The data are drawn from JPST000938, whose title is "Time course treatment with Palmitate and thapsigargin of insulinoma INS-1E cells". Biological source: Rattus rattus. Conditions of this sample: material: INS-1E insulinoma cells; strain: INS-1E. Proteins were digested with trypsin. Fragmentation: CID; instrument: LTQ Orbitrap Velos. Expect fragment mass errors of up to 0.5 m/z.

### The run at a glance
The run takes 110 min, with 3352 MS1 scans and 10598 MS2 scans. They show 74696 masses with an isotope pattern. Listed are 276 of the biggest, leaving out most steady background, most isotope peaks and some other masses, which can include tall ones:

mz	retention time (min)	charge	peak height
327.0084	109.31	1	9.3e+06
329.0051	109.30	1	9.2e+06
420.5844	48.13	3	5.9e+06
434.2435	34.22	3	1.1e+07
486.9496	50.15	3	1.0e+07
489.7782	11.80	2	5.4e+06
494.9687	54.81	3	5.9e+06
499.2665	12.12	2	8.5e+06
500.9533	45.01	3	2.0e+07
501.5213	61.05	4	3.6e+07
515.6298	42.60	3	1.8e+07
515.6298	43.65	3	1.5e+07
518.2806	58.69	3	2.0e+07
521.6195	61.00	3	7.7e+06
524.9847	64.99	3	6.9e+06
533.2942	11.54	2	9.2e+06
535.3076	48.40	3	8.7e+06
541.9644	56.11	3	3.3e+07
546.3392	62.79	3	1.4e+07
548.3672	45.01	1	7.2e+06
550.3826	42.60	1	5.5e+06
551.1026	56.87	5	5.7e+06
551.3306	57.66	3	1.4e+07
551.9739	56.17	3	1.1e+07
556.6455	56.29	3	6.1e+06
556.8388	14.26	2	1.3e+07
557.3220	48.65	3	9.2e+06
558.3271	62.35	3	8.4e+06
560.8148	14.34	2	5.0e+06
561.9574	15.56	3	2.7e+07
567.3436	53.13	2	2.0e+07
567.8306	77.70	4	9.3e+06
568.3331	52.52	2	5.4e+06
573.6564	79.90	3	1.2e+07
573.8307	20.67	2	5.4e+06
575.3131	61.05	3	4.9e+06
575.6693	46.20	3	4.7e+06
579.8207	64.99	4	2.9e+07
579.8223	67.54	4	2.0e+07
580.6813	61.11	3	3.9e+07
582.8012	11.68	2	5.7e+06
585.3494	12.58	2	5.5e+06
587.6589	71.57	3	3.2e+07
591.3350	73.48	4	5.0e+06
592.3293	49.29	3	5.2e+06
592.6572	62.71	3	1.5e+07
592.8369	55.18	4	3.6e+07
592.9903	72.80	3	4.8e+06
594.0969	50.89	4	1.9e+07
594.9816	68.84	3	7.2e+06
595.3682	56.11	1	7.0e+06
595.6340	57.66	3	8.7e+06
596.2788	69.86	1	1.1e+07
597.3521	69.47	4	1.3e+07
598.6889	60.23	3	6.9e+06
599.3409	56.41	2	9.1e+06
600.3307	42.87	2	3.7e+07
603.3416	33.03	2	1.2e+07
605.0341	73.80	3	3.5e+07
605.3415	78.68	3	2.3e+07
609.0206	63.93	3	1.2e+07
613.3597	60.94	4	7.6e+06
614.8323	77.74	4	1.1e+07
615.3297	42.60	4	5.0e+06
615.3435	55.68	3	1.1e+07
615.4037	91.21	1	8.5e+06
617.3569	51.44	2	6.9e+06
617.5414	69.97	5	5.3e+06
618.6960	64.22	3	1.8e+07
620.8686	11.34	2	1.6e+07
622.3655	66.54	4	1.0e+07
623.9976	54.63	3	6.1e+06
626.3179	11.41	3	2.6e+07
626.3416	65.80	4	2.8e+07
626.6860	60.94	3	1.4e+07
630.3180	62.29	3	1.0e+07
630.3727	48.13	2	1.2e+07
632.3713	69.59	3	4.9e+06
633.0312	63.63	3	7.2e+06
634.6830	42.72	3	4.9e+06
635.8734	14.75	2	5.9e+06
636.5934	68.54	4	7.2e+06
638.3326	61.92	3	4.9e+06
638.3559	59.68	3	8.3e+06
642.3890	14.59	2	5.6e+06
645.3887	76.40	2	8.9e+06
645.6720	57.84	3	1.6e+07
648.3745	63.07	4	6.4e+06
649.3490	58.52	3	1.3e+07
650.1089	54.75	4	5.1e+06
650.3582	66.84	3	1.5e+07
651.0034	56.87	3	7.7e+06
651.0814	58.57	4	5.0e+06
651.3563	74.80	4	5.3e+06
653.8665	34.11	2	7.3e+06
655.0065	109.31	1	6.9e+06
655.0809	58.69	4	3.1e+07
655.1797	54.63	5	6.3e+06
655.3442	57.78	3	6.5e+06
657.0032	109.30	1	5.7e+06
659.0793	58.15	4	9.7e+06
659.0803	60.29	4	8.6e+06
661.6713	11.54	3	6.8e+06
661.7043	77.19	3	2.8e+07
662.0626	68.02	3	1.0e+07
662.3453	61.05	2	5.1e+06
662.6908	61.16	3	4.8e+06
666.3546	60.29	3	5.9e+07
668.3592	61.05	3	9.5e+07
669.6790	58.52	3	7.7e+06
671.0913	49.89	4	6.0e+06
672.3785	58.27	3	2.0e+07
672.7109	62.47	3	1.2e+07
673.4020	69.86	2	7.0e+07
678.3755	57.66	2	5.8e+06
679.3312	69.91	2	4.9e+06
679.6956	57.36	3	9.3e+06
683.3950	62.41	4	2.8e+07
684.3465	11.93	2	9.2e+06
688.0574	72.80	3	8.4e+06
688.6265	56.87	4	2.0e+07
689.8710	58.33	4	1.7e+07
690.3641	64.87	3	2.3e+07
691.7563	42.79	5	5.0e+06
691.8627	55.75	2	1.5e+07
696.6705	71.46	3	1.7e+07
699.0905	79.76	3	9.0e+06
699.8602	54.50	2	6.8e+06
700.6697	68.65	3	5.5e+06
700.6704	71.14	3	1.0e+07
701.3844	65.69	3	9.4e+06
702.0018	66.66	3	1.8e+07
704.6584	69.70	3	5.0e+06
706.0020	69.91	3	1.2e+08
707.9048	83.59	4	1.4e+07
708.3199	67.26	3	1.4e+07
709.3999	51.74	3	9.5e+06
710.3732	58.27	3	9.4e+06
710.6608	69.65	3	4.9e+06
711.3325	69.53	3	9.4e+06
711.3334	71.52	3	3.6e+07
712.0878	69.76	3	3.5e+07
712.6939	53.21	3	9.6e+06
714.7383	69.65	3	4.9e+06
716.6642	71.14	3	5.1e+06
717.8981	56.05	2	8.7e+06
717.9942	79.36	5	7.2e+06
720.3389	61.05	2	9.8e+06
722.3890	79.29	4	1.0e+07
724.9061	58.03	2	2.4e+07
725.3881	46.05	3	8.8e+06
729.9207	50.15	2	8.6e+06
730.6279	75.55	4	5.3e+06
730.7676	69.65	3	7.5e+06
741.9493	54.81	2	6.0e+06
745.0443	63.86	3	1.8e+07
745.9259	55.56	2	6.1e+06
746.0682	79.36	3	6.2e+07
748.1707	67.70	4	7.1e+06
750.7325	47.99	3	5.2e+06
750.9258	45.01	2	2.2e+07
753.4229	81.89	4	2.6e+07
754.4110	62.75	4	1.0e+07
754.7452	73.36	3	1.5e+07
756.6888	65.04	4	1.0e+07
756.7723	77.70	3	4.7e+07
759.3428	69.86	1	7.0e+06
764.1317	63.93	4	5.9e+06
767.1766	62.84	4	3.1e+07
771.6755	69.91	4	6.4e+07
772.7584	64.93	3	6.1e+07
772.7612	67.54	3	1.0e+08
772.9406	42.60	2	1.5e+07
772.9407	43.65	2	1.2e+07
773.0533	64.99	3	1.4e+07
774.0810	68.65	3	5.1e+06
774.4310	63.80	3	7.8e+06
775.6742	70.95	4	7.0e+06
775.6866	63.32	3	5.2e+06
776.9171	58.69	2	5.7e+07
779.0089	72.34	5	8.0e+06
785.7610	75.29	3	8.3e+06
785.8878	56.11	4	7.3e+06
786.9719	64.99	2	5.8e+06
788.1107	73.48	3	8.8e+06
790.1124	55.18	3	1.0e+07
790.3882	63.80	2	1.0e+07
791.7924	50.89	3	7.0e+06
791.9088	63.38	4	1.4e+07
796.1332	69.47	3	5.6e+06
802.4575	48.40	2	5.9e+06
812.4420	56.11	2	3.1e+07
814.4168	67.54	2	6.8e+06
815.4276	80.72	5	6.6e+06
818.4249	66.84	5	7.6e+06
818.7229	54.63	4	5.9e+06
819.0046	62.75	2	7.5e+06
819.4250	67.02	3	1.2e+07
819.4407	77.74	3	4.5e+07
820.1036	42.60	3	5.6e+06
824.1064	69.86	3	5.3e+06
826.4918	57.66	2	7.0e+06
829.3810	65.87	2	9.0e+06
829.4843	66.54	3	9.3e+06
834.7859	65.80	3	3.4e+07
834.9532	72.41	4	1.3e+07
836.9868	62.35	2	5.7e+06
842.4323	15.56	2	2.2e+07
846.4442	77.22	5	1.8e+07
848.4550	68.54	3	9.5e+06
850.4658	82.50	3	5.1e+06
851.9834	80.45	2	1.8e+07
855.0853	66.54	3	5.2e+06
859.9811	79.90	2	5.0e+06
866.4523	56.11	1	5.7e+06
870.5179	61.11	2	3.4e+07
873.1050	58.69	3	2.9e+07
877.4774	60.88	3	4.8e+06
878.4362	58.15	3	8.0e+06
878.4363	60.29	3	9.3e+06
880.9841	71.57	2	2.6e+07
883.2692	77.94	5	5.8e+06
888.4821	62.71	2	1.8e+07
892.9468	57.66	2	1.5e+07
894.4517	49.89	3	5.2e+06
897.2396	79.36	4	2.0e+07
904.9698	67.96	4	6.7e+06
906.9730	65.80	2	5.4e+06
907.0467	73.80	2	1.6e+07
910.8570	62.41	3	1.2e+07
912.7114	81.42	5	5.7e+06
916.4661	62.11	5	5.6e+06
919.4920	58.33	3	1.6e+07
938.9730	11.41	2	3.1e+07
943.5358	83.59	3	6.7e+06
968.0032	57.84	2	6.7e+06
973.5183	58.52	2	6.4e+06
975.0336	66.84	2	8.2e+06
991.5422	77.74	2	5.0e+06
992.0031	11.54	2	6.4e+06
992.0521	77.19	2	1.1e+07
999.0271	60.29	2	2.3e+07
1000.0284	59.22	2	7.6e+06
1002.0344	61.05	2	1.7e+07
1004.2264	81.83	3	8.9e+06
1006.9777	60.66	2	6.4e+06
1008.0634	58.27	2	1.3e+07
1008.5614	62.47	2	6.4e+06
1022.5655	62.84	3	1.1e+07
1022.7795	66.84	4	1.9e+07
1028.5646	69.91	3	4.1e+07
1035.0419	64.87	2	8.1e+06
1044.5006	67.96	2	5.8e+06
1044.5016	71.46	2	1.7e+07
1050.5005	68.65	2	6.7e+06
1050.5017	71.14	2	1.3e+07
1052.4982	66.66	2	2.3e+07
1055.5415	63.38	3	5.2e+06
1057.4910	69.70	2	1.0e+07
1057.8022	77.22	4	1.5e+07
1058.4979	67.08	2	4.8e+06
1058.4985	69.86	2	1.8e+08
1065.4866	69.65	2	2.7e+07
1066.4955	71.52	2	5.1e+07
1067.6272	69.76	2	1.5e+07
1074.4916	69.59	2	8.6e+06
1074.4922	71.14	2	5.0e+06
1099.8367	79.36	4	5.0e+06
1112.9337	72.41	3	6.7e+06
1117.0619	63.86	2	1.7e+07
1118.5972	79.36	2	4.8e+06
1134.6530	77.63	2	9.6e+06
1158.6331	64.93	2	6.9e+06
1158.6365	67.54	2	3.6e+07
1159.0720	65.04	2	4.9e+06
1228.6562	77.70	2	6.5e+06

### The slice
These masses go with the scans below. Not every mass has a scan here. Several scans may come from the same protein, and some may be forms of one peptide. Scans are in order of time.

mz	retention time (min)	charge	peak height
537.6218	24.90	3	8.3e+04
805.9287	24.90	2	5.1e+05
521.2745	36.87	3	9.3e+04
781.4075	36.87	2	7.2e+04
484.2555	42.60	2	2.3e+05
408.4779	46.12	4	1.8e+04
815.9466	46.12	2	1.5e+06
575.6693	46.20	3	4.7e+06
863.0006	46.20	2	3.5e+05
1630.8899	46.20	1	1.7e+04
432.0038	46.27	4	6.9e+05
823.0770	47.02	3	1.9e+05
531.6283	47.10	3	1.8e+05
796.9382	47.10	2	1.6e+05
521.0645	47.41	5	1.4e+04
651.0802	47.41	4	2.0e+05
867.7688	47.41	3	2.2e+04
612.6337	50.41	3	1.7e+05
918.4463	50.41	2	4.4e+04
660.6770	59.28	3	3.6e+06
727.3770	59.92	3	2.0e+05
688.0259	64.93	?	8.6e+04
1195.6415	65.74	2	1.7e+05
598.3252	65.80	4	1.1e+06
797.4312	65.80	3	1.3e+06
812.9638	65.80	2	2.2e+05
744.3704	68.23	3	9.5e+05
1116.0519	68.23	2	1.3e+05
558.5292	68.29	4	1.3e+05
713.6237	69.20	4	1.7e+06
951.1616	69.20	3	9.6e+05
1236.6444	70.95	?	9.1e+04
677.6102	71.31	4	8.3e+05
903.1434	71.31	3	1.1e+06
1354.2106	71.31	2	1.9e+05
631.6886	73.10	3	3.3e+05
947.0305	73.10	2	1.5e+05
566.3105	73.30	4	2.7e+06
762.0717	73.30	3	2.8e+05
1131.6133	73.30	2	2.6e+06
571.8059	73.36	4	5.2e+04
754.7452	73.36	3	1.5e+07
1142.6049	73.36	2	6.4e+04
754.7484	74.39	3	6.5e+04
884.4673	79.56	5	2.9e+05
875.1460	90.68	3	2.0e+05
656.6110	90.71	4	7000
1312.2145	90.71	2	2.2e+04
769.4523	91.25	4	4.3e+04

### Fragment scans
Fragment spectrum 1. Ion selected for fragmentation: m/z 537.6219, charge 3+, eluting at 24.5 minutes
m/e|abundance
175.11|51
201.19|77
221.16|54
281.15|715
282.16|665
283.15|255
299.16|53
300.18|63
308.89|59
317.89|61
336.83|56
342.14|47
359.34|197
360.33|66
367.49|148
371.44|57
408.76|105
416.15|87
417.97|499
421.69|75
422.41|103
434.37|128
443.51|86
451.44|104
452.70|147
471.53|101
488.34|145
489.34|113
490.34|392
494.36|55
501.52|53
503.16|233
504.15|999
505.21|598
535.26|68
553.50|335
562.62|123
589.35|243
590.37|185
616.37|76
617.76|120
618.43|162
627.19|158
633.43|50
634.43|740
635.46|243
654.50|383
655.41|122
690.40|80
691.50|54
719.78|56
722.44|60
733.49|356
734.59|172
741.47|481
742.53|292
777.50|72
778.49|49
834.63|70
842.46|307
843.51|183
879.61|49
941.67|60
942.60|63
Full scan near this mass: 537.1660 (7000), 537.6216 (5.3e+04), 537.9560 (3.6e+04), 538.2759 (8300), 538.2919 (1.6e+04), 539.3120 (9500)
Possible peptides: {"(itraq8)-ETVVTSTTEPSR": "firm"}
Peak labels: 175.11: y1 | 342.14: y3-NH3 | 359.34: y3 | 360.33: y3+i | 367.49: b4^2 | 417.97: b5^2 | 434.37: b1 | 488.34: y4 | 535.26: b2 | 553.50: b8-H2O^2 | 562.62: b8^2 | 589.35: y5 | 616.37: b3-H2O | 627.19: b9^2 | 634.43: b3 | 635.46: b3+i | 690.40: y6 | 733.49: b4 | 734.59: b4+i | 777.50: y7 | 834.63: b5

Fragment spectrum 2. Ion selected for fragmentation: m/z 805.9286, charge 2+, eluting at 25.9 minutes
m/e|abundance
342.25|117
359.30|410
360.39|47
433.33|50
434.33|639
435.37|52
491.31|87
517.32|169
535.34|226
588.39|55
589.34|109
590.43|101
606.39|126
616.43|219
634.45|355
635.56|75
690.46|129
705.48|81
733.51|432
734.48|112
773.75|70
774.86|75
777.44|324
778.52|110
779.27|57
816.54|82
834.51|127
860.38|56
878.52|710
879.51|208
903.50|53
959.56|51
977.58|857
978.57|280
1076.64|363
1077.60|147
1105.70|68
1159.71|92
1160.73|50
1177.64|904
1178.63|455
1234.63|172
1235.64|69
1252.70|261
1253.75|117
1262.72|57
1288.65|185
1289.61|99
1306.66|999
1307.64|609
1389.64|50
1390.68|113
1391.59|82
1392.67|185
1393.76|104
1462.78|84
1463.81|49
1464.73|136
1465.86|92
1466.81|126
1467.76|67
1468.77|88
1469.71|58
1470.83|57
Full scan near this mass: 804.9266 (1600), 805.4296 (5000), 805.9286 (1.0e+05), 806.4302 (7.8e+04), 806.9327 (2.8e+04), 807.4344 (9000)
The same neutral mass as scan 1, in a different charge state. Recurring here: scan 1's b2, b3, b4, b5, y3, y5, y6 and y7.
Possible peptides: {"(itraq8)-ETVVTSTTEPSR": "firm"}
Peak labels: 342.25: y3-NH3 | 359.30: y3 | 360.39: y3+i | 434.33: b1 | 435.37: b1+i | 517.32: b2-H2O | 535.34: b2 | 589.34: y5 | 606.39: a3 | 616.43: b3-H2O | 634.45: b3 | 635.56: b3+i | 690.46: y6 | 705.48: a4 | 733.51: b4 | 734.48: b4+i | 777.44: y7 | 778.52: y7+i | 816.54: b5-H2O | 834.51: b5 | 860.38: y8-H2O | 878.52: y8 | 879.51: y8+i | 903.50: b6-H2O | 959.56: y9-H2O | 977.58: y9 | 978.57: y9+i | 1076.64: y10 | 1077.60: y10+i | 1105.70: b8-H2O | 1159.71: y11-H2O | 1177.64: y11 | 1178.63: y11+i | 1234.63: b9-H2O | 1235.64: b9-H2O+i | 1252.70: b9 | 1253.75: b9+i

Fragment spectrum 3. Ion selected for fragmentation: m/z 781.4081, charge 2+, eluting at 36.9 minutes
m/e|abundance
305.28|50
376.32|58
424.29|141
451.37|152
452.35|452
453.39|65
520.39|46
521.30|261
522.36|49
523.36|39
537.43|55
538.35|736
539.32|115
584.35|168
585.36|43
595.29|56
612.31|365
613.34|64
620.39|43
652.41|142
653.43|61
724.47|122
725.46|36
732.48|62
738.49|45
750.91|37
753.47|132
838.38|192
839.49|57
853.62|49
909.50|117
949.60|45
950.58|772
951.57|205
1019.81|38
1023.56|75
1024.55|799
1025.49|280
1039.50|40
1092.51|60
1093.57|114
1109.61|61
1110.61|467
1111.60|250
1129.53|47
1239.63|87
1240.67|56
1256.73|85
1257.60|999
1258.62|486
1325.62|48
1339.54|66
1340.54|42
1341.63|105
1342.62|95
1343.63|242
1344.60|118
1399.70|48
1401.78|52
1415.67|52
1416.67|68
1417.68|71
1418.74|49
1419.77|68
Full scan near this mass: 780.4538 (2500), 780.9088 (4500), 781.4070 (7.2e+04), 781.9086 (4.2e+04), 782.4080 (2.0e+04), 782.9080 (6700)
Possible peptides: {"(itraq8)-FC(cam)PEADSK(itraq8)": "firm"}
Peak labels: 424.29: a1 | 451.37: y1 | 452.35: b1 | 453.39: b1+i | 520.39: y2-H2O | 521.30: y2-NH3 | 522.36: y2-NH3+i | 538.35: y2 | 539.32: y2+i | 584.35: a2 | 595.29: b2-NH3 | 612.31: b2 | 613.34: b2+i | 653.43: y3 | 724.47: y4 | 725.46: y4+i | 838.38: b4 | 839.49: b4+i | 853.62: y5 | 909.50: b5 | 950.58: y6 | 951.57: y6+i | 1024.55: b6 | 1025.49: b6+i | 1092.51: y7-H2O | 1093.57: b7-H2O or y7-NH3 | 1110.61: y7 | 1111.60: b7

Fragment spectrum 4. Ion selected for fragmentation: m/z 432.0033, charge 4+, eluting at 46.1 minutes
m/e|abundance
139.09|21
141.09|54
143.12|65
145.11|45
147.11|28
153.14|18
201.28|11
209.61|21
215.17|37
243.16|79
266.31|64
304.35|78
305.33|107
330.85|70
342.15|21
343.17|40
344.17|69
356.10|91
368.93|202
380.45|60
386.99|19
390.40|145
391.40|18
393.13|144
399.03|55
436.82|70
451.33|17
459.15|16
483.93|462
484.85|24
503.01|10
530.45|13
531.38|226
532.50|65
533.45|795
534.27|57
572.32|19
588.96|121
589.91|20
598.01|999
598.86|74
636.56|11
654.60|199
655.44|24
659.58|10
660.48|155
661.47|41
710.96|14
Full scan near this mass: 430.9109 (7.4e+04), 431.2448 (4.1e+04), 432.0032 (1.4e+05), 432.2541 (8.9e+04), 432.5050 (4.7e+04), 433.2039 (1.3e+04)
Possible peptides: {"(itraq8)-LIEVDDERK(itraq8)": "firm"}
Peak labels: 304.35: y2^2 | 356.10: y6^3 | 368.93: y3^2 | 380.45: b4^2 | 390.40: a1 | 393.13: y7-H2O^3 | 483.93: y5^2 | 531.38: b2 | 532.50: b2+i | 533.45: y6^2 | 588.96: y7-H2O^2 | 598.01: y7^2 | 654.60: y8^2 | 660.48: b3 | 661.47: b3+i

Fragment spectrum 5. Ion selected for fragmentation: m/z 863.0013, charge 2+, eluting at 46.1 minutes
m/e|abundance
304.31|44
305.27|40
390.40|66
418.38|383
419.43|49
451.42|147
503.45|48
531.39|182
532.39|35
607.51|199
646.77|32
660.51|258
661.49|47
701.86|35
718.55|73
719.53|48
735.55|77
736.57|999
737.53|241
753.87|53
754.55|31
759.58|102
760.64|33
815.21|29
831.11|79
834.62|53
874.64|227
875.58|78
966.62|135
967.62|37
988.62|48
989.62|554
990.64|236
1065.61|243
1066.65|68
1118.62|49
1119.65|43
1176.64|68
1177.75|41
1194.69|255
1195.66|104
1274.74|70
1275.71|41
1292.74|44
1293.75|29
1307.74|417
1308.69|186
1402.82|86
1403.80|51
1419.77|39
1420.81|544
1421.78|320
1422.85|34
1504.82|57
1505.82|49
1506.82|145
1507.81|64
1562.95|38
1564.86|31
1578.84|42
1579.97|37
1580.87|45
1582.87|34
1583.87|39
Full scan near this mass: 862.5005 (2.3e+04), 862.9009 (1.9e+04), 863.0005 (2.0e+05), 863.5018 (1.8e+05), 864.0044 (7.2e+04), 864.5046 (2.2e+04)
Possible peptides: {"(itraq8)-LIEVDDERK(itraq8)": "firm"}
Peak labels: 390.40: a1 | 418.38: b1 | 419.43: b1+i | 451.42: y1 | 503.45: a2 | 531.39: b2 | 532.39: b2+i | 607.51: y2 | 660.51: b3 | 661.49: b3+i | 718.55: y3-H2O | 736.57: y3 | 737.53: y3+i | 759.58: b4 | 760.64: b4+i | 834.62: y4-NH3 | 874.64: b5 | 875.58: b5+i | 966.62: y5 | 967.62: y5+i | 989.62: b6 | 990.64: b6+i | 1065.61: y6 | 1066.65: y6+i | 1118.62: b7 | 1119.65: b7+i | 1176.64: y7-H2O | 1194.69: y7 | 1195.66: y7+i | 1274.74: b8 | 1275.71: b8+i | 1307.74: y8 | 1308.69: y8+i

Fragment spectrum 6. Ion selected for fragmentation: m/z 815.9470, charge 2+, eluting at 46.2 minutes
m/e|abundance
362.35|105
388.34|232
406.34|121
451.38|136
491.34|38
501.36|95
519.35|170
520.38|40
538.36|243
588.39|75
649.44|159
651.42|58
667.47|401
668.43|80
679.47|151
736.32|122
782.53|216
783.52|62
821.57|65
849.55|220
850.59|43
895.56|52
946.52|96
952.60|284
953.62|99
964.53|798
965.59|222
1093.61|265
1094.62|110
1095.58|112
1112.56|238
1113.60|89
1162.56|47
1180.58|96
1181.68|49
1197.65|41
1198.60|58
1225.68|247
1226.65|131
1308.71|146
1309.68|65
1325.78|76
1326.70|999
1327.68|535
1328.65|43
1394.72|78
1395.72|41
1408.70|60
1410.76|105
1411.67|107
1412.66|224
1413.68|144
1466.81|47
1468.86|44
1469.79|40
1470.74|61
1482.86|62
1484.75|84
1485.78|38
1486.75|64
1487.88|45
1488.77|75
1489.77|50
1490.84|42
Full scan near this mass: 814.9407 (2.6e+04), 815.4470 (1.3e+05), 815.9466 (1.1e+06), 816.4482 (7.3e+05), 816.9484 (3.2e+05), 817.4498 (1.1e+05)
Possible peptides: {"(itraq8)-TLC(cam)GLDESK(itraq8)": "firm"}
Peak labels: 406.34: b1 | 451.38: y1 | 491.34: a2 | 501.36: b2-H2O | 519.35: b2 | 538.36: y2 | 649.44: y3-H2O | 651.42: a3 | 667.47: y3 | 668.43: y3+i | 679.47: b3 | 736.32: b4 | 782.53: y4 | 783.52: y4+i | 821.57: a5 | 849.55: b5 | 850.59: b5+i | 895.56: y5 | 946.52: b6-H2O | 952.60: y6 | 953.62: y6+i | 964.53: b6 | 965.59: b6+i | 1093.61: b7 | 1095.58: y7-NH3 | 1112.56: y7 | 1113.60: y7+i | 1162.56: b8-H2O | 1180.58: b8 | 1181.68: b8+i | 1225.68: y8 | 1226.65: y8+i

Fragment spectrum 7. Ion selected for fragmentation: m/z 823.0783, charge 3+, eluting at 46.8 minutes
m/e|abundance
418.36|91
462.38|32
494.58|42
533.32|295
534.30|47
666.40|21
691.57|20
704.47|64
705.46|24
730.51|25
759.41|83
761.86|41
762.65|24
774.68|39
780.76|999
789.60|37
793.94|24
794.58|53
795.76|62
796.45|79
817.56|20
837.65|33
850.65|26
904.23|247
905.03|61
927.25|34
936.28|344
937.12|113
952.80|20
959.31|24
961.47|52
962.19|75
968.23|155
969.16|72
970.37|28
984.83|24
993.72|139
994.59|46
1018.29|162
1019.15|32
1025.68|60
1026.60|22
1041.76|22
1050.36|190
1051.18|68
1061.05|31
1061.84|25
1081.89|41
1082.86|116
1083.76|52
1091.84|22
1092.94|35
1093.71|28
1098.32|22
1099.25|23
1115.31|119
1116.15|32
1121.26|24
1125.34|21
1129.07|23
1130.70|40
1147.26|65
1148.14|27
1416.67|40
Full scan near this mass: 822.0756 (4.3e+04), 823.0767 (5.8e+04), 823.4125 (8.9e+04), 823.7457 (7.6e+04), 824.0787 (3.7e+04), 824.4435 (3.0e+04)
Possible peptides: {"(itraq8)-LDGNLPTQSGETRM(ox)PIM(ox)DR": "fair"}
Peak labels: 418.36: b1 | 533.32: b2 or y4-NH3 | 704.47: b4 | 705.46: b4+i | 759.41: b12^2 | 794.58: y6 | 817.56: b5 | 837.65: b13^2 | 968.23: y17^2 | 1025.68: y18^2 | 1147.26: b18^2 | 1416.67: b11

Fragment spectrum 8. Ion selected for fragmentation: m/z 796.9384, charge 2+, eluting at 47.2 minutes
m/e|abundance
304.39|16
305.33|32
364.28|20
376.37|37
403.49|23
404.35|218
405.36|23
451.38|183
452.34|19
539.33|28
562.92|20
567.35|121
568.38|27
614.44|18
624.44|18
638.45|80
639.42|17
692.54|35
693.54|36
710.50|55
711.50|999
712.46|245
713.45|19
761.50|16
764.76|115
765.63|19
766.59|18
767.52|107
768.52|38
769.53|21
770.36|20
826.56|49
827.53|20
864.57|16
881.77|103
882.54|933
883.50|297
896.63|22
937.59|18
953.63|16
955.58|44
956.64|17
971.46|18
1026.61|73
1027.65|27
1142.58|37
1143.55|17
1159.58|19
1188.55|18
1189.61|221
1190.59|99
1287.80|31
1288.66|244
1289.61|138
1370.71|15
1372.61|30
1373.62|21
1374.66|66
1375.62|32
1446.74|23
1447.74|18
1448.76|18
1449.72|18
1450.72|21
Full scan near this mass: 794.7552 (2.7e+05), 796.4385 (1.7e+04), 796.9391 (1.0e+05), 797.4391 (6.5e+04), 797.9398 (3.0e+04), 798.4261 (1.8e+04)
Possible peptides: {"(itraq8)-VYAEDPYK(itraq8)": "firm"}
Peak labels: 376.37: a1 | 404.35: b1 | 405.36: b1+i | 451.38: y1 | 452.34: y1+i | 539.33: a2 | 567.35: b2 | 568.38: b2+i | 614.44: y2 | 638.45: b3 | 639.42: b3+i | 693.54: y3-H2O | 711.50: y3 | 712.46: y3+i | 767.52: b4 | 768.52: b4+i | 826.56: y4 | 827.53: y4+i | 882.54: b5 | 883.50: b5+i | 937.59: y5-H2O | 955.58: y5 | 956.64: y5+i | 1026.61: y6 | 1027.65: y6+i | 1142.58: b7 | 1143.55: b7+i | 1189.61: y7 | 1190.59: y7+i

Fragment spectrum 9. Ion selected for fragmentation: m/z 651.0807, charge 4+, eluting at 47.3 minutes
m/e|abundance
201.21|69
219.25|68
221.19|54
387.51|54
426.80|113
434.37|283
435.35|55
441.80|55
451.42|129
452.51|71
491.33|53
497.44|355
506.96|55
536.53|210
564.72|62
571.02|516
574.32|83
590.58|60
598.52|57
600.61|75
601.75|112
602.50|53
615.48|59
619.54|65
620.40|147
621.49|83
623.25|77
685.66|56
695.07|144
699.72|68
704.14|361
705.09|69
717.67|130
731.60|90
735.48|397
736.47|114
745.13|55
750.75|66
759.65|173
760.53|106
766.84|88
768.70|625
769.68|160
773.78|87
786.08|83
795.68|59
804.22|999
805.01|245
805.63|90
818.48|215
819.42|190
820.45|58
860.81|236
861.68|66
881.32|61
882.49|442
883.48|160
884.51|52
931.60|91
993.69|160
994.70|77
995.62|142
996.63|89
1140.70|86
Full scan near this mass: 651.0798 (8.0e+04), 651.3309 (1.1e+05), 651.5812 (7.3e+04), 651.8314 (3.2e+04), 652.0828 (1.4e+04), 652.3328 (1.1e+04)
Possible peptides: {"(itraq8)-EGEDM(ox)IAEEHFGSEK(itraq8)IR": "firm"}
Peak labels: 426.80: y8^3 | 434.37: b1 | 435.35: b1+i | 491.33: b2 | 497.44: y6^2 | 536.53: y11^3 | 571.02: y7^2 | 574.32: y12^3 | 598.52: b8^2 | 602.50: b3-H2O | 620.40: b3 | 695.07: y9-H2O^2 | 704.14: y9^2 | 731.60: b10^2 | 735.48: b4 | 736.47: b4+i | 759.65: y10-H2O^2 | 768.70: y10^2 | 804.22: y11^2 | 860.81: y12^2 | 882.49: b5 | 883.48: b5+i | 993.69: y6 | 994.70: y6+i | 995.62: b6 | 996.63: b6+i | 1140.70: y7

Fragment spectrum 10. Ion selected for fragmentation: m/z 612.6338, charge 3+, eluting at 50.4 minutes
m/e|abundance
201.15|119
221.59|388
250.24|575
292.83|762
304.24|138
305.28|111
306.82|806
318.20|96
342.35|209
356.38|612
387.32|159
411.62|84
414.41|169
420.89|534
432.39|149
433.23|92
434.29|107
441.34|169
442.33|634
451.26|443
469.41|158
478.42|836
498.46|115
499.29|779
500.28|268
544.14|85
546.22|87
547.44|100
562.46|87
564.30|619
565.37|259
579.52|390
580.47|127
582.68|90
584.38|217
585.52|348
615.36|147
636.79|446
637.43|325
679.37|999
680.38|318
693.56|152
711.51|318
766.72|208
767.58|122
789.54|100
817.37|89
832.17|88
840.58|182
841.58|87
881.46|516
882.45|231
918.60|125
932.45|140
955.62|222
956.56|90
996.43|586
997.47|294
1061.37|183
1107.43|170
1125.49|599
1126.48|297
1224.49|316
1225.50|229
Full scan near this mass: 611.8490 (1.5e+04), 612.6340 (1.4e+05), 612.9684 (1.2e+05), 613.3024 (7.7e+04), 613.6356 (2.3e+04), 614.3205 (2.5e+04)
Possible peptides: {"(itraq8)-HGIVEDW(ox)DLM(ox)ER": "good"}
Peak labels: 221.59: b1^2 | 250.24: b2^2 | 304.24: y2 | 306.82: b3^2 | 356.38: b4^2 | 414.41: a1 | 420.89: b5^2 | 432.39: y6-H2O^2 | 441.34: y6^2 | 442.33: b1 | 451.26: y3 | 469.41: b6-H2O^2 | 478.42: b6^2 | 499.29: b2 | 500.28: b2+i | 564.30: y4 | 565.37: y4+i | 579.52: b7^2 | 584.38: a3 | 636.79: b8^2 | 679.37: y5 | 680.38: y5+i | 693.56: b9^2 or b4-H2O | 711.51: b4 | 840.58: b5 | 841.58: b5+i | 881.46: y6 | 882.45: y6+i | 955.62: b6 | 956.56: b6+i | 996.43: y7 | 997.47: y7+i | 1125.49: y8 | 1126.48: y8+i | 1224.49: y9 | 1225.50: y9+i

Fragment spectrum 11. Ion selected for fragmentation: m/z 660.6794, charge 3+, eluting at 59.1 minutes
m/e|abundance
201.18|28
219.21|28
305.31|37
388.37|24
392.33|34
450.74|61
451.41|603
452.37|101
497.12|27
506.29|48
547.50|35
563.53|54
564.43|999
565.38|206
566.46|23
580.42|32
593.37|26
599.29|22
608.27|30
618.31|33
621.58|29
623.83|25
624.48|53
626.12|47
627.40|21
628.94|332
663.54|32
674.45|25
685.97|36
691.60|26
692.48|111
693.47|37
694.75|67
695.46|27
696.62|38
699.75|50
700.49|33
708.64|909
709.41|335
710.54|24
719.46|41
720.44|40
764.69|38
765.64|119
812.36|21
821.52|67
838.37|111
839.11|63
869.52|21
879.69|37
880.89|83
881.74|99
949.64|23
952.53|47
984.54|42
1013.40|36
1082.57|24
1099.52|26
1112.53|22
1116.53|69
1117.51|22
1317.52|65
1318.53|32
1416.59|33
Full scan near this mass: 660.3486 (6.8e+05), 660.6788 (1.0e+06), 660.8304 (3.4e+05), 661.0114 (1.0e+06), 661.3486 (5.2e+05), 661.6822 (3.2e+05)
Possible peptides: no peptide assigned

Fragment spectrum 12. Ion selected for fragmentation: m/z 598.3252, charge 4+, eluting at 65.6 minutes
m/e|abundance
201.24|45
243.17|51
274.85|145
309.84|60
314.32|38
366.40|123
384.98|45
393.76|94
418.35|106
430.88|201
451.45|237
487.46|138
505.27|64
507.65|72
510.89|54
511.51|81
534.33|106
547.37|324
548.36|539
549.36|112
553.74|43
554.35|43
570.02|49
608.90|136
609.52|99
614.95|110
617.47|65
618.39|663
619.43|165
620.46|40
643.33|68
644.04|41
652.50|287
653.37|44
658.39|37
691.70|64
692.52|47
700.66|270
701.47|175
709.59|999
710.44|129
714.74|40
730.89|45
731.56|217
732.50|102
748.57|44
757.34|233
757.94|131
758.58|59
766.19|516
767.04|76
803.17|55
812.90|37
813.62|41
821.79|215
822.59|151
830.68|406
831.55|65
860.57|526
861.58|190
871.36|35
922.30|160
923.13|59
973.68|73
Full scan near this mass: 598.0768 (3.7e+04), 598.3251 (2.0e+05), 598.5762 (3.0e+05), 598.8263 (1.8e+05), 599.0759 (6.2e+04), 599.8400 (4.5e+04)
Possible peptides: {"(itraq8)-LEALELNEC(cam)IDHTPK(itraq8)": "firm"}
Peak labels: 274.85: y2^2 | 366.40: b4^2 | 393.76: y4^2 | 418.35: b1 | 430.88: b5^2 | 451.45: y1 or y5^2 | 487.46: b6^2 | 547.37: b2 | 548.36: y2 | 549.36: y2+i | 608.90: b8^2 | 618.39: b3 | 619.43: b3+i | 652.50: y8^2 | 709.59: y9^2 | 731.56: b4 | 732.50: b4+i | 766.19: y10^2 | 830.68: y11^2 | 860.57: b5 | 861.58: b5+i | 922.30: b13^2 or y13^2 | 973.68: b6

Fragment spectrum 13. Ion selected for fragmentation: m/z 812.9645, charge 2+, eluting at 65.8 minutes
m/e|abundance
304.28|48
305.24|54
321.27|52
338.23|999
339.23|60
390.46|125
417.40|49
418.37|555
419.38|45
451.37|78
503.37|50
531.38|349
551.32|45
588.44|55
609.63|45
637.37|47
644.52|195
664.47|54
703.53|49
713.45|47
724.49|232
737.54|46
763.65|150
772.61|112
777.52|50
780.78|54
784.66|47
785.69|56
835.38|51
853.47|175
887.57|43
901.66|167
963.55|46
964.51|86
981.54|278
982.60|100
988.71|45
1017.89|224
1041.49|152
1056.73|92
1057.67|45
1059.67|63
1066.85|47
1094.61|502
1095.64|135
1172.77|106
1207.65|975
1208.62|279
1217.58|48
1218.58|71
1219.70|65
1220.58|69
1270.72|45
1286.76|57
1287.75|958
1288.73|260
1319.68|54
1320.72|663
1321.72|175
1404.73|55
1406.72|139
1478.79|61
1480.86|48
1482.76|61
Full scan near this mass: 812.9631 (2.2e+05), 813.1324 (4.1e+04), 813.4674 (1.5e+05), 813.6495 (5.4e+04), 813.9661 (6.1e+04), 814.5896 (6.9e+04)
Possible peptides: {"(itraq8)-IIIQESALDYR": "firm"}
Peak labels: 321.27: y2-NH3 | 338.23: y2 | 390.46: a1 | 418.37: b1 | 419.38: b1+i | 503.37: a2 | 531.38: b2 | 637.37: y5 | 644.52: b3 | 724.49: y6 | 772.61: b4 | 835.38: y7-H2O | 853.47: y7 | 901.66: b5 | 963.55: y8-H2O | 964.51: y8-NH3 | 981.54: y8 | 982.60: y8+i | 988.71: b6 | 1059.67: b7 | 1094.61: y9 | 1095.64: y9+i | 1172.77: b8 | 1207.65: y10 | 1208.62: y10+i | 1270.72: b9-NH3 | 1287.75: b9 | 1288.73: b9+i

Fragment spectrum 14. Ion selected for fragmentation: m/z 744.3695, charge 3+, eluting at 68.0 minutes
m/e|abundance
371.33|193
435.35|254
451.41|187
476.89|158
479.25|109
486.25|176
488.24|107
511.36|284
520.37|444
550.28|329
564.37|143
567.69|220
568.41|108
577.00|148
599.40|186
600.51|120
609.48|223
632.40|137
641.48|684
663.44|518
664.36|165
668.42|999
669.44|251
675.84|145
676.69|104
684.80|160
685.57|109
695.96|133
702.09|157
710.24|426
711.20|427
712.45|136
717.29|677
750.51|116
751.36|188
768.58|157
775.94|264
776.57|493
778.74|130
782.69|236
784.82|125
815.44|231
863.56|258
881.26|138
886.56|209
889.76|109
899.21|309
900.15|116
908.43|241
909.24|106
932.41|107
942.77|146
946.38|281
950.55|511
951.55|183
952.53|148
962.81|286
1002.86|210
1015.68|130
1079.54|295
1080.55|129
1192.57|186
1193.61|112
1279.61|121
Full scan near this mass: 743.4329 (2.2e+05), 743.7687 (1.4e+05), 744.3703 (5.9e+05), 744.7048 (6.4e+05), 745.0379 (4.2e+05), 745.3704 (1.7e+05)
Possible peptides: {"(itraq8)-TFDM(ox)HSLESSLIDIM(ox)R": "firm"}
Peak labels: 435.35: y3 | 476.89: b5^2 | 520.37: b6^2 | 550.28: y4 | 577.00: b7^2 | 641.48: b8^2 | 663.44: y5 | 664.36: y5+i | 668.42: b3 | 669.44: b3+i | 675.84: b9-H2O^2 | 684.80: b9^2 | 775.94: b11-H2O^2 | 776.57: y6 | 782.69: y13^2 | 815.44: b4 | 863.56: y7 | 899.21: b13^2 | 950.55: y8 | 951.55: y8+i | 1079.54: y9 | 1080.55: y9+i

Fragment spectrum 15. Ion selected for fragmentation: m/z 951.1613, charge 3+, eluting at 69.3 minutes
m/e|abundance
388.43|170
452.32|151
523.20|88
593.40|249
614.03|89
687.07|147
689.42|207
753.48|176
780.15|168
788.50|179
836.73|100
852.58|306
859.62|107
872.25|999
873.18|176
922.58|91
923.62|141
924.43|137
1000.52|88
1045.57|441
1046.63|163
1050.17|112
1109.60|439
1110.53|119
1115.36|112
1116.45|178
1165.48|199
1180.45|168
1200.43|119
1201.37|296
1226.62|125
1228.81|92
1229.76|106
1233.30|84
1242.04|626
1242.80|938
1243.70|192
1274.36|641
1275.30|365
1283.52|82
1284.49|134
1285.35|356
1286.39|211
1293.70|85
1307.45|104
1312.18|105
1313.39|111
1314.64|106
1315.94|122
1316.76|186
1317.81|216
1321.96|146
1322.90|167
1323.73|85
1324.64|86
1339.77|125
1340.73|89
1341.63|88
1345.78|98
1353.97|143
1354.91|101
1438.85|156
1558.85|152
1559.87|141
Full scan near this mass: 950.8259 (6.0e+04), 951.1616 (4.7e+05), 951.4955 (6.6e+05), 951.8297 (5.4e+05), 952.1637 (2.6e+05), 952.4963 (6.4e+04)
Possible peptides: {"(itraq8)-M(ox)ATEVAADALGEEW(diox)K(itraq8)GYVVR": "good"}
Peak labels: 452.32: b1 | 523.20: b2 | 593.40: y5 | 687.07: y8^2 | 753.48: b4 | 780.15: y10^2 | 836.73: y11^2 | 852.58: b5 | 872.25: y12^2 | 923.62: b6 | 1000.52: y15^2 | 1050.17: y16^2 | 1109.60: b8 | 1110.53: b8+i | 1165.48: y18^2 | 1180.45: b9 | 1293.70: b10 | 1558.85: y10 | 1559.87: y10+i

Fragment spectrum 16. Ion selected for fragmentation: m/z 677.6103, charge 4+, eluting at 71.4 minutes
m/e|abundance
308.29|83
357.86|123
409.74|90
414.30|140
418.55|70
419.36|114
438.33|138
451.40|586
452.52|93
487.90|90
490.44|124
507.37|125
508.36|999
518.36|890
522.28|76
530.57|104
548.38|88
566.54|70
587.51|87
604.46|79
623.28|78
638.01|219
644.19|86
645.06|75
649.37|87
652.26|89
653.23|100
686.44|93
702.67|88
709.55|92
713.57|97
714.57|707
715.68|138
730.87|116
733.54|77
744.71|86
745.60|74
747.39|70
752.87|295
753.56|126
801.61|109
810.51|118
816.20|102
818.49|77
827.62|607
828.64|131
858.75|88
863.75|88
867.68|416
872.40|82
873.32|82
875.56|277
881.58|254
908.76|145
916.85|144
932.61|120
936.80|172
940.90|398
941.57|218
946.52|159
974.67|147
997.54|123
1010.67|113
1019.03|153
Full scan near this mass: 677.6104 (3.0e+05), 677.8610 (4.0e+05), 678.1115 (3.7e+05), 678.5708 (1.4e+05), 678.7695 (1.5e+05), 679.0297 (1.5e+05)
Possible peptides: {"(itraq8)-NVPVLFNDTETNLAGM(ox)YGK(itraq8)": "firm"}
Peak labels: 419.36: b1 | 438.33: y5^2 | 451.40: y1 | 452.52: y1+i | 490.44: a2 or y2-H2O | 508.36: y2 | 518.36: b2 | 530.57: y7^2 | 587.51: y8^2 or a3 | 638.01: y9^2 | 653.23: b9^2 | 702.67: y10^2 | 714.57: b4 | 715.68: b4+i | 752.87: y11^2 | 810.51: y12^2 or b5-NH3 | 818.49: y4 | 827.62: b5 | 828.64: b5+i | 867.68: y13^2 | 875.56: y5 | 881.58: b13^2 | 940.90: y14^2 | 946.52: y6 | 974.67: b6 | 997.54: y15^2 | 1019.03: b16^2

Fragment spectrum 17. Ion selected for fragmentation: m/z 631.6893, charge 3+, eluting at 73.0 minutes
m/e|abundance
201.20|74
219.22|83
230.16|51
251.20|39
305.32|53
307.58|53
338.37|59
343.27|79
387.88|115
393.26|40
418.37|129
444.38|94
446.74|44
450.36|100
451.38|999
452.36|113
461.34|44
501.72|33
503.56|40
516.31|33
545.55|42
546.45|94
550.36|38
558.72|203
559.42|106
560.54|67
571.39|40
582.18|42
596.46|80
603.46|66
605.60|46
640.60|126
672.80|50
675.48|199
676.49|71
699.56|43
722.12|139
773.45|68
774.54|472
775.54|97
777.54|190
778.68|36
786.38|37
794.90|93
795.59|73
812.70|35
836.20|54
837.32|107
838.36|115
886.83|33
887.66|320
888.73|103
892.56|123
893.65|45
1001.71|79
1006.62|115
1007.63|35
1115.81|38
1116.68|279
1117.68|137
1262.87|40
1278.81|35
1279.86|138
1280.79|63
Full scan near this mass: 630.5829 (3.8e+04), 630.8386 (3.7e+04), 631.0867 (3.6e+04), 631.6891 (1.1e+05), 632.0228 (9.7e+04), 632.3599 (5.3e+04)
Possible peptides: {"(itraq8)-LQEVLNDYYK(itraq8)": "firm"}
Peak labels: 387.88: b4^2 | 418.37: b1 | 444.38: b5^2 | 451.38: y1 | 452.36: y1+i | 546.45: b2 | 558.72: b7^2 | 596.46: y2-H2O | 640.60: b8^2 | 675.48: b3 | 676.49: b3+i | 722.12: b9^2 | 774.54: b4 | 775.54: b4+i | 777.54: y3 | 778.68: y3+i | 887.66: b5 | 888.73: b5+i | 892.56: y4 | 893.65: y4+i | 1001.71: b6 | 1006.62: y5 | 1007.63: y5+i | 1116.68: b7 | 1117.68: b7+i | 1279.86: b8 | 1280.79: b8+i

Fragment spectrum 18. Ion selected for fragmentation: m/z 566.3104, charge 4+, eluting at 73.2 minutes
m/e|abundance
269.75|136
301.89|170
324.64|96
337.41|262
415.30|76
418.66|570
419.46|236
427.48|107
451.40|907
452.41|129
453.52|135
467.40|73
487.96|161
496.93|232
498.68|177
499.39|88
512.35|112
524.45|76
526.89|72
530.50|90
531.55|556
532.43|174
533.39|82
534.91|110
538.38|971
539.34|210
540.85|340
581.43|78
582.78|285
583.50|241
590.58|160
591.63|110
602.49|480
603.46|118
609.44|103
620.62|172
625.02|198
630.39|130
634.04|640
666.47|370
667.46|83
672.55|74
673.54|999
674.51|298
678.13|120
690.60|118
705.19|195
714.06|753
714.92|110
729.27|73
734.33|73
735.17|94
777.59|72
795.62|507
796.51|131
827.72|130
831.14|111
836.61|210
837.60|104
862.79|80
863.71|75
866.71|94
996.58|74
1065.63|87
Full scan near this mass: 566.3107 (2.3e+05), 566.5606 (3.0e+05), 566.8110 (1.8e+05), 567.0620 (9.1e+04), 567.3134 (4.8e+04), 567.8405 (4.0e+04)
Possible peptides: {"(itraq8)-LIAAYC(cam)SVGDIEGASK(itraq8)": "firm"}
Peak labels: 269.75: y2^2 | 451.40: y1 | 452.41: y1+i | 512.35: y7^2 | 531.55: b2 | 532.43: b2+i | 538.38: y2 | 539.34: y2+i | 540.85: y8^2 | 581.43: y9-H2O^2 | 590.58: y9^2 | 602.49: b3 | 603.46: b3+i | 609.44: y3 | 620.62: b9^2 | 625.02: y10-H2O^2 | 634.04: y10^2 | 666.47: y4 | 667.46: y4+i | 673.54: b4 | 674.51: b4+i | 678.13: b10^2 | 714.06: y11^2 | 734.33: b11^2 | 777.59: y5-H2O | 795.62: y5 or y12^2 | 827.72: b13^2 | 831.14: y13^2 | 836.61: b5 | 837.60: b5+i | 866.71: y14^2 | 996.58: b6 | 1065.63: b7-H2O

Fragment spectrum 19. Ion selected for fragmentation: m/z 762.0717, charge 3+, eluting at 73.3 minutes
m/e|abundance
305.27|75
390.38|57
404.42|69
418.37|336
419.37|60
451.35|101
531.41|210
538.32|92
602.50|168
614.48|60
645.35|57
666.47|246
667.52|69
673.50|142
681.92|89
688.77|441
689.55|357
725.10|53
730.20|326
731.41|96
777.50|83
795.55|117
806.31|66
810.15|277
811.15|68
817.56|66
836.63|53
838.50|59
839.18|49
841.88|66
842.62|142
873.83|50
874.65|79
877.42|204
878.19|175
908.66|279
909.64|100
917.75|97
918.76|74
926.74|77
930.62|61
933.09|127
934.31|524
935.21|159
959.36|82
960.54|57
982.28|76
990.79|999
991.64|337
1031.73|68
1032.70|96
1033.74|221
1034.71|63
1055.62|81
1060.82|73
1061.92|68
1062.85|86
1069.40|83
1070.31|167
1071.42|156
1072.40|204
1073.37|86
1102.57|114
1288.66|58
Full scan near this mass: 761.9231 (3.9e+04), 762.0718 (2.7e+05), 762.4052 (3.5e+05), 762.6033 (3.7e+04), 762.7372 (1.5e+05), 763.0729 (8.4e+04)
Relative to scan 18, this peptide measures about 21.98 Da heavier. Shared peaks include scan 18's b2, b3, b4, b5, y1, y2 and y4. Moved by the same mass, divided by the ion's charge: scan 18's b10^2 to 688.77, b13^2 to 838.50, y11^2 to 725.10, y13^2 to 841.88, y14^2 to 877.42.
Possible peptides: {"(itraq8)-LIAAYC(cam)SVGDIEGASK(itraq8), carrying a sodium ion in place of a proton (+21.982 Da) at an undetermined site": "good"}
Peak labels: 305.27: y3^2 | 390.38: a1 | 418.37: b1 | 419.37: b1+i | 451.35: y1 | 531.41: b2 | 538.32: y2 | 602.50: b3 | 666.47: y4 | 667.52: y4+i | 673.50: b4 | 688.77: b10^2 | 725.10: y11^2 | 777.50: y5-H2O | 795.55: y5 | 806.31: y12^2 | 810.15: b12^2 | 836.63: b5 | 838.50: b13^2 | 841.88: y13^2 | 877.42: y14^2 | 908.66: y6 or b15-H2O^2 | 917.75: b15^2 | 934.31: y15^2 | 1055.62: a7 | 1102.57: y8 | 1288.66: y10

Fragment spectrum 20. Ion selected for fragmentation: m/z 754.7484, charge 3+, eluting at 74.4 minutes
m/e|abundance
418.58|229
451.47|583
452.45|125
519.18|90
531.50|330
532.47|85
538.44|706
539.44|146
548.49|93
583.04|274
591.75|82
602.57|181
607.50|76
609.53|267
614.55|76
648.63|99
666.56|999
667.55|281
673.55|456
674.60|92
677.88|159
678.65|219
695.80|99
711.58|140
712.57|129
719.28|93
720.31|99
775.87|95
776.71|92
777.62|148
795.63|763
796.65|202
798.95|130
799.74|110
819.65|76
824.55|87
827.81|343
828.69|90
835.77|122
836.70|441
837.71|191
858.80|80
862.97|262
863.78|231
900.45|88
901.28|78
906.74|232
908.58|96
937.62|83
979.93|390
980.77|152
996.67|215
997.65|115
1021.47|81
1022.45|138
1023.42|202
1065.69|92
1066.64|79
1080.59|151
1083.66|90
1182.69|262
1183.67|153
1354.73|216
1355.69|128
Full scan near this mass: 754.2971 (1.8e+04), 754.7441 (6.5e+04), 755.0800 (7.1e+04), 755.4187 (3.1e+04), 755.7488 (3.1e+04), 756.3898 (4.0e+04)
Same neutral mass as scan 18, in a different charge state. The peaks in common include scan 18's b5, b6, b10^2, b13^2, y1, y2, y3 and y4.
Possible peptides: {"(itraq8)-LIAAYC(cam)SVGDIEGASK(itraq8)": "firm"}
Peak labels: 451.47: y1 | 452.45: y1+i | 531.50: b2 | 532.47: b2+i | 538.44: y2 | 539.44: y2+i | 583.04: b8-H2O^2 | 602.57: b3 | 609.53: y3 | 666.56: y4 | 667.55: y4+i | 673.55: b4 | 674.60: b4+i | 677.88: b10^2 | 795.63: y5 or y12^2 | 798.95: b12^2 | 819.65: b5-NH3 | 827.81: b13^2 | 836.70: b5 | 837.71: b5+i | 862.97: b14^2 | 906.74: b15^2 | 908.58: y6 | 996.67: b6 | 997.65: b6+i | 1065.69: b7-H2O | 1080.59: y8 | 1083.66: b7 | 1182.69: b8 | 1183.67: b8+i | 1354.73: b10 | 1355.69: b10+i

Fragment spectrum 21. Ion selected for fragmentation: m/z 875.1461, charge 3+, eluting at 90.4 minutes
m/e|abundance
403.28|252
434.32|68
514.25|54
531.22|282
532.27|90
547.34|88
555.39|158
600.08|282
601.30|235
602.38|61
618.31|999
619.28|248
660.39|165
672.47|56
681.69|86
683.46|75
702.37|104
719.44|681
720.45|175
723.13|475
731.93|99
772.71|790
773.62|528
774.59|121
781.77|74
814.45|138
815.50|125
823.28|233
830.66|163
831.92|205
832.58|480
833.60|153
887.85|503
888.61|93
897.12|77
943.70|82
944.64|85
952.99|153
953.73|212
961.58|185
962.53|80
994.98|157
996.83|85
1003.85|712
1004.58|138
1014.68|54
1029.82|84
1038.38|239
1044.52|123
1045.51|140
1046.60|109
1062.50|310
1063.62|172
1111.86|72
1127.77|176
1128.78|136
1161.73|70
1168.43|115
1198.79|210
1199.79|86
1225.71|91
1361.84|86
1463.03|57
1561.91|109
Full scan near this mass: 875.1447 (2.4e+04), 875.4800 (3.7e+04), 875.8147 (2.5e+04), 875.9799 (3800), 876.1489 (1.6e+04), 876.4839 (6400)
Possible peptides: {"(itraq8)-ELLLGPSIAYTVTELTSQNNR": "firm"}
Peak labels: 403.28: y3 | 434.32: b1 | 514.25: y4-NH3 | 531.22: y4 | 532.27: y4+i | 547.34: b2 | 600.08: b9^2 | 618.31: y5 | 619.28: y5+i | 660.39: b3 | 672.47: b10-H2O^2 | 681.69: b10^2 | 702.37: y6-NH3 | 719.44: y6 | 720.45: y6+i | 723.13: b11-H2O^2 | 731.93: b11^2 | 772.71: b12-H2O^2 | 781.77: b12^2 | 814.45: y7-H2O | 823.28: b13-H2O^2 | 830.66: b5 | 831.92: b13^2 | 832.58: y7 | 833.60: y7+i | 887.85: b14-H2O^2 | 952.99: b15^2 | 961.58: y8 | 962.53: y8+i | 1003.85: b16^2 | 1014.68: b7 | 1044.52: y9-H2O | 1045.51: y9-NH3 | 1046.60: y9-NH3+i | 1062.50: y9 | 1063.62: y9+i | 1127.77: b8 | 1128.78: b8+i | 1161.73: y10 | 1168.43: b19^2 | 1198.79: b9 | 1199.79: b9+i | 1361.84: b10 | 1463.03: b11 | 1561.91: b12

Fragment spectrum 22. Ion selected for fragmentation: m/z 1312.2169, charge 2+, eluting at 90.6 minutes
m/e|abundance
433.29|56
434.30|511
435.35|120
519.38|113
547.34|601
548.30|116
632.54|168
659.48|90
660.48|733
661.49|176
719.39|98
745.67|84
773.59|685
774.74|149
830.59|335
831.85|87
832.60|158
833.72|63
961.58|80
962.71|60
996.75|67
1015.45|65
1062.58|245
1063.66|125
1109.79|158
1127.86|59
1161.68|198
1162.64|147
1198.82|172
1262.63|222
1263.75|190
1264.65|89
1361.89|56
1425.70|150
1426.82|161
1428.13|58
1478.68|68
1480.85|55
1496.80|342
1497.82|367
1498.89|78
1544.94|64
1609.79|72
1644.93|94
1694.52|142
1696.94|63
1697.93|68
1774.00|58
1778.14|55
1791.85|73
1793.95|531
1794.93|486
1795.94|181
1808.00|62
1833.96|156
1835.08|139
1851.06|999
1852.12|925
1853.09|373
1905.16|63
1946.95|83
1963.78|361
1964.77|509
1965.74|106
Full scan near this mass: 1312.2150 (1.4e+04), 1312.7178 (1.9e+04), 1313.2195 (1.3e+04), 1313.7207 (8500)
Same neutral mass as scan 21, at another charge and at about the same time. Recurring here: scan 21's b8, b9, b10, y6, y7, y8, y9 and y10.
Possible peptides: {"(itraq8)-ELLLGPSIAYTVTELTSQNNR": "firm"}
Peak labels: 434.30: b1 | 435.35: b1+i | 519.38: a2 | 547.34: b2 | 548.30: b2+i | 632.54: a3 | 660.48: b3 | 661.49: b3+i | 719.39: y6 | 745.67: a4 | 773.59: b4 | 774.74: b4+i | 830.59: b5 | 832.60: y7 | 833.72: y7+i | 961.58: y8 | 962.71: y8+i | 996.75: b7-H2O | 1062.58: y9 | 1063.66: y9+i | 1109.79: b8-H2O | 1127.86: b8 | 1161.68: y10 | 1162.64: y10+i | 1198.82: b9 | 1262.63: y11 | 1263.75: y11+i | 1361.89: b10 | 1425.70: y12 | 1426.82: y12+i | 1478.68: y13-H2O | 1496.80: y13 | 1497.82: y13+i | 1544.94: b12-NH3 | 1609.79: y14 | 1644.93: b13-H2O | 1696.94: y15 | 1697.93: y15+i | 1774.00: b14-H2O | 1793.95: y16 | 1794.93: y16+i | 1833.96: y17-NH3 | 1835.08: y17-NH3+i | 1851.06: y17 | 1852.12: y17+i | 1905.16: b15 | 1946.95: y18-NH3

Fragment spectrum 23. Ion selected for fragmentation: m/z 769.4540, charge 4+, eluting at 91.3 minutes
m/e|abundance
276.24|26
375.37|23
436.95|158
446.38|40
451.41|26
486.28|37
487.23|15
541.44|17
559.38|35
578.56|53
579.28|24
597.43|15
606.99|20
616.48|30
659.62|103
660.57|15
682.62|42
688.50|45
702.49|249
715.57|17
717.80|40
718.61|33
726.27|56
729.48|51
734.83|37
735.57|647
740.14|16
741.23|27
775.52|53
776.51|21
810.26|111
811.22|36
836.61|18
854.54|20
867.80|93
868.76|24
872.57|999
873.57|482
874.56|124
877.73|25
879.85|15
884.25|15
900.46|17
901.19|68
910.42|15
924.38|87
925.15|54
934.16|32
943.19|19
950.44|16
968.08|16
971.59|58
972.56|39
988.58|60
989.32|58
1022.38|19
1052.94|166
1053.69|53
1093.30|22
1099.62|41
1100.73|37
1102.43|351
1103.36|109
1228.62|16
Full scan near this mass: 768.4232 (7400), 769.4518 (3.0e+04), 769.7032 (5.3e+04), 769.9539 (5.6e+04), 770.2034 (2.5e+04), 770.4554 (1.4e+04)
Possible peptides: {"(itraq8)-VALETLK(itraq8)AALDLEQVPSELAVTR": "firm"}
Peak labels: 276.24: y2 | 375.37: y3 | 436.95: y8^2 | 446.38: y4 | 559.38: y5 | 682.62: b7^2 | 688.50: y6 | 775.52: y7 | 776.51: y7+i | 810.26: b10^2 | 867.80: b11^2 or y21^3 | 872.57: y8 | 873.57: y8+i | 924.38: b12^2 | 971.59: y9 | 972.56: y9+i | 988.58: b13^2 | 1052.94: b14^2 | 1099.62: y10 | 1102.43: b15^2

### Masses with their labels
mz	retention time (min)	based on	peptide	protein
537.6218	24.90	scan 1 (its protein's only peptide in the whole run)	(itraq8)-ETVVTSTTEPSR	Prkcsh (rests on one peptide)
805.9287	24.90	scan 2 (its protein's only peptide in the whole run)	(itraq8)-ETVVTSTTEPSR	Prkcsh (rests on one peptide)
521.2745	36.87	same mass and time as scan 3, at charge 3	(itraq8)-FC(cam)PEADSK(itraq8)	Glg1
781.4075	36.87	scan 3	(itraq8)-FC(cam)PEADSK(itraq8)	Glg1
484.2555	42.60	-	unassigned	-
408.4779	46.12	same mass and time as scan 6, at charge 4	(itraq8)-TLC(cam)GLDESK(itraq8)	Lonp1
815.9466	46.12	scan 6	(itraq8)-TLC(cam)GLDESK(itraq8)	Lonp1
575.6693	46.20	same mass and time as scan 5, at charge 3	(itraq8)-LIEVDDERK(itraq8)	Rps6
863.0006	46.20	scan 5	(itraq8)-LIEVDDERK(itraq8)	Rps6
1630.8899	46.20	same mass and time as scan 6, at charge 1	(itraq8)-TLC(cam)GLDESK(itraq8)	Lonp1
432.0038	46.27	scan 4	(itraq8)-LIEVDDERK(itraq8)	Rps6
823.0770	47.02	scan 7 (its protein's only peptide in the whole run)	(itraq8)-LDGNLPTQSGETRM(ox)PIM(ox)DR (uncertain)	Tbcd, if the peptide is right (rests on one peptide)
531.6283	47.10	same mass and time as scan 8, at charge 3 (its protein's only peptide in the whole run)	(itraq8)-VYAEDPYK(itraq8)	Pcca (rests on one peptide)
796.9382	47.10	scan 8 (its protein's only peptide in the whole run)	(itraq8)-VYAEDPYK(itraq8)	Pcca (rests on one peptide)
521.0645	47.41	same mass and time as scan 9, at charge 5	(itraq8)-EGEDM(ox)IAEEHFGSEK(itraq8)IR	Sptbn1
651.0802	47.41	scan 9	(itraq8)-EGEDM(ox)IAEEHFGSEK(itraq8)IR	Sptbn1
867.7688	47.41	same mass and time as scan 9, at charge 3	(itraq8)-EGEDM(ox)IAEEHFGSEK(itraq8)IR	Sptbn1
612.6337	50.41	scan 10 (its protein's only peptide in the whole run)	(itraq8)-HGIVEDW(ox)DLM(ox)ER	Actr3 (rests on one peptide)
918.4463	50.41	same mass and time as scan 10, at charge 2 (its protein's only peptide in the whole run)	(itraq8)-HGIVEDW(ox)DLM(ox)ER	Actr3 (rests on one peptide)
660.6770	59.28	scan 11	unassigned	-
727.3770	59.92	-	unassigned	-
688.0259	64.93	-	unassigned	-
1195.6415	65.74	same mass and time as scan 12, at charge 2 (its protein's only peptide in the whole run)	(itraq8)-LEALELNEC(cam)IDHTPK(itraq8)	Gsto1 (rests on one peptide)
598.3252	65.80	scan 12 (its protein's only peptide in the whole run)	(itraq8)-LEALELNEC(cam)IDHTPK(itraq8)	Gsto1 (rests on one peptide)
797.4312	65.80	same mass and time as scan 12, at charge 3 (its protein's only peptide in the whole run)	(itraq8)-LEALELNEC(cam)IDHTPK(itraq8)	Gsto1 (rests on one peptide)
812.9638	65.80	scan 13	(itraq8)-IIIQESALDYR	a variant or close relative of Glg1
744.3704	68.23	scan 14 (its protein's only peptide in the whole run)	(itraq8)-TFDM(ox)HSLESSLIDIM(ox)R	Cpeb4 (rests on one peptide)
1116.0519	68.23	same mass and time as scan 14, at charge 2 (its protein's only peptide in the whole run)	(itraq8)-TFDM(ox)HSLESSLIDIM(ox)R	Cpeb4 (rests on one peptide)
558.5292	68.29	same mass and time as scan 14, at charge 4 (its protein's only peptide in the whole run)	(itraq8)-TFDM(ox)HSLESSLIDIM(ox)R	Cpeb4 (rests on one peptide)
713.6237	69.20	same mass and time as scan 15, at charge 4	(itraq8)-M(ox)ATEVAADALGEEW(diox)K(itraq8)GYVVR	Rps6
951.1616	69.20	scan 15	(itraq8)-M(ox)ATEVAADALGEEW(diox)K(itraq8)GYVVR	Rps6
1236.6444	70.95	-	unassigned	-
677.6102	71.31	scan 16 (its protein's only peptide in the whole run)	(itraq8)-NVPVLFNDTETNLAGM(ox)YGK(itraq8)	Golga5 (rests on one peptide)
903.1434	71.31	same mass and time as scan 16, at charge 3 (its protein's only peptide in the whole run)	(itraq8)-NVPVLFNDTETNLAGM(ox)YGK(itraq8)	Golga5 (rests on one peptide)
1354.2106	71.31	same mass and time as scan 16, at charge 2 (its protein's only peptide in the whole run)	(itraq8)-NVPVLFNDTETNLAGM(ox)YGK(itraq8)	Golga5 (rests on one peptide)
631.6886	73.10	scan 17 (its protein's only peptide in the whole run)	(itraq8)-LQEVLNDYYK(itraq8)	Ltv1 (rests on one peptide)
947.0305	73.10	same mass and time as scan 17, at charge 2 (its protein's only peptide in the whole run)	(itraq8)-LQEVLNDYYK(itraq8)	Ltv1 (rests on one peptide)
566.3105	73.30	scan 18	(itraq8)-LIAAYC(cam)SVGDIEGASK(itraq8)	Lrpprc
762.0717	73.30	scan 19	(itraq8)-LIAAYC(cam)SVGDIEGASK(itraq8) with a sodium ion in place of a proton (+21.982 Da); the site is not settled	Lrpprc
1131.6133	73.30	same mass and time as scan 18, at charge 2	(itraq8)-LIAAYC(cam)SVGDIEGASK(itraq8)	Lrpprc
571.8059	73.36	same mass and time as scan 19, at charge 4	(itraq8)-LIAAYC(cam)SVGDIEGASK(itraq8) + a sodium ion in place of a proton (+21.982 Da) (site open)	Lrpprc
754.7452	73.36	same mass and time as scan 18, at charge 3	(itraq8)-LIAAYC(cam)SVGDIEGASK(itraq8)	Lrpprc
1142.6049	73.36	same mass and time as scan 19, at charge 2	(itraq8)-LIAAYC(cam)SVGDIEGASK(itraq8) and a sodium ion in place of a proton (+21.982 Da), position not fixed by the fragments	Lrpprc
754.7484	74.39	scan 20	(itraq8)-LIAAYC(cam)SVGDIEGASK(itraq8)	Lrpprc
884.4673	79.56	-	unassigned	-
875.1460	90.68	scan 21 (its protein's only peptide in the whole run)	(itraq8)-ELLLGPSIAYTVTELTSQNNR	Cog3 (rests on one peptide)
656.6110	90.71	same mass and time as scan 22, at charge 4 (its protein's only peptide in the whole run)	(itraq8)-ELLLGPSIAYTVTELTSQNNR	Cog3 (rests on one peptide)
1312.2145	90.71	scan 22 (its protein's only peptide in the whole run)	(itraq8)-ELLLGPSIAYTVTELTSQNNR	Cog3 (rests on one peptide)
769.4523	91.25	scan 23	(itraq8)-VALETLK(itraq8)AALDLEQVPSELAVTR	Lrpprc

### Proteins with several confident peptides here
- Scans 3 and 13: 2 peptides of Golgi apparatus protein 1 (Glg1, Q62638, Rattus norvegicus) or of its close relatives.
- Scans 4, 5 and 15: 2 peptides of Small ribosomal subunit protein eS6 (Rps6, P62755, Rattus norvegicus). These scans cover residues 15-23 and 32-51 of its 249 residues.
- Scans 18, 19, 20 and 23: 2 peptides of Leucine-rich PPR motif-containing protein, mitochondrial (Lrpprc, Q5SGE0, Rattus norvegicus). These scans cover residues 202-217 and 1121-1143 of its 1392 residues.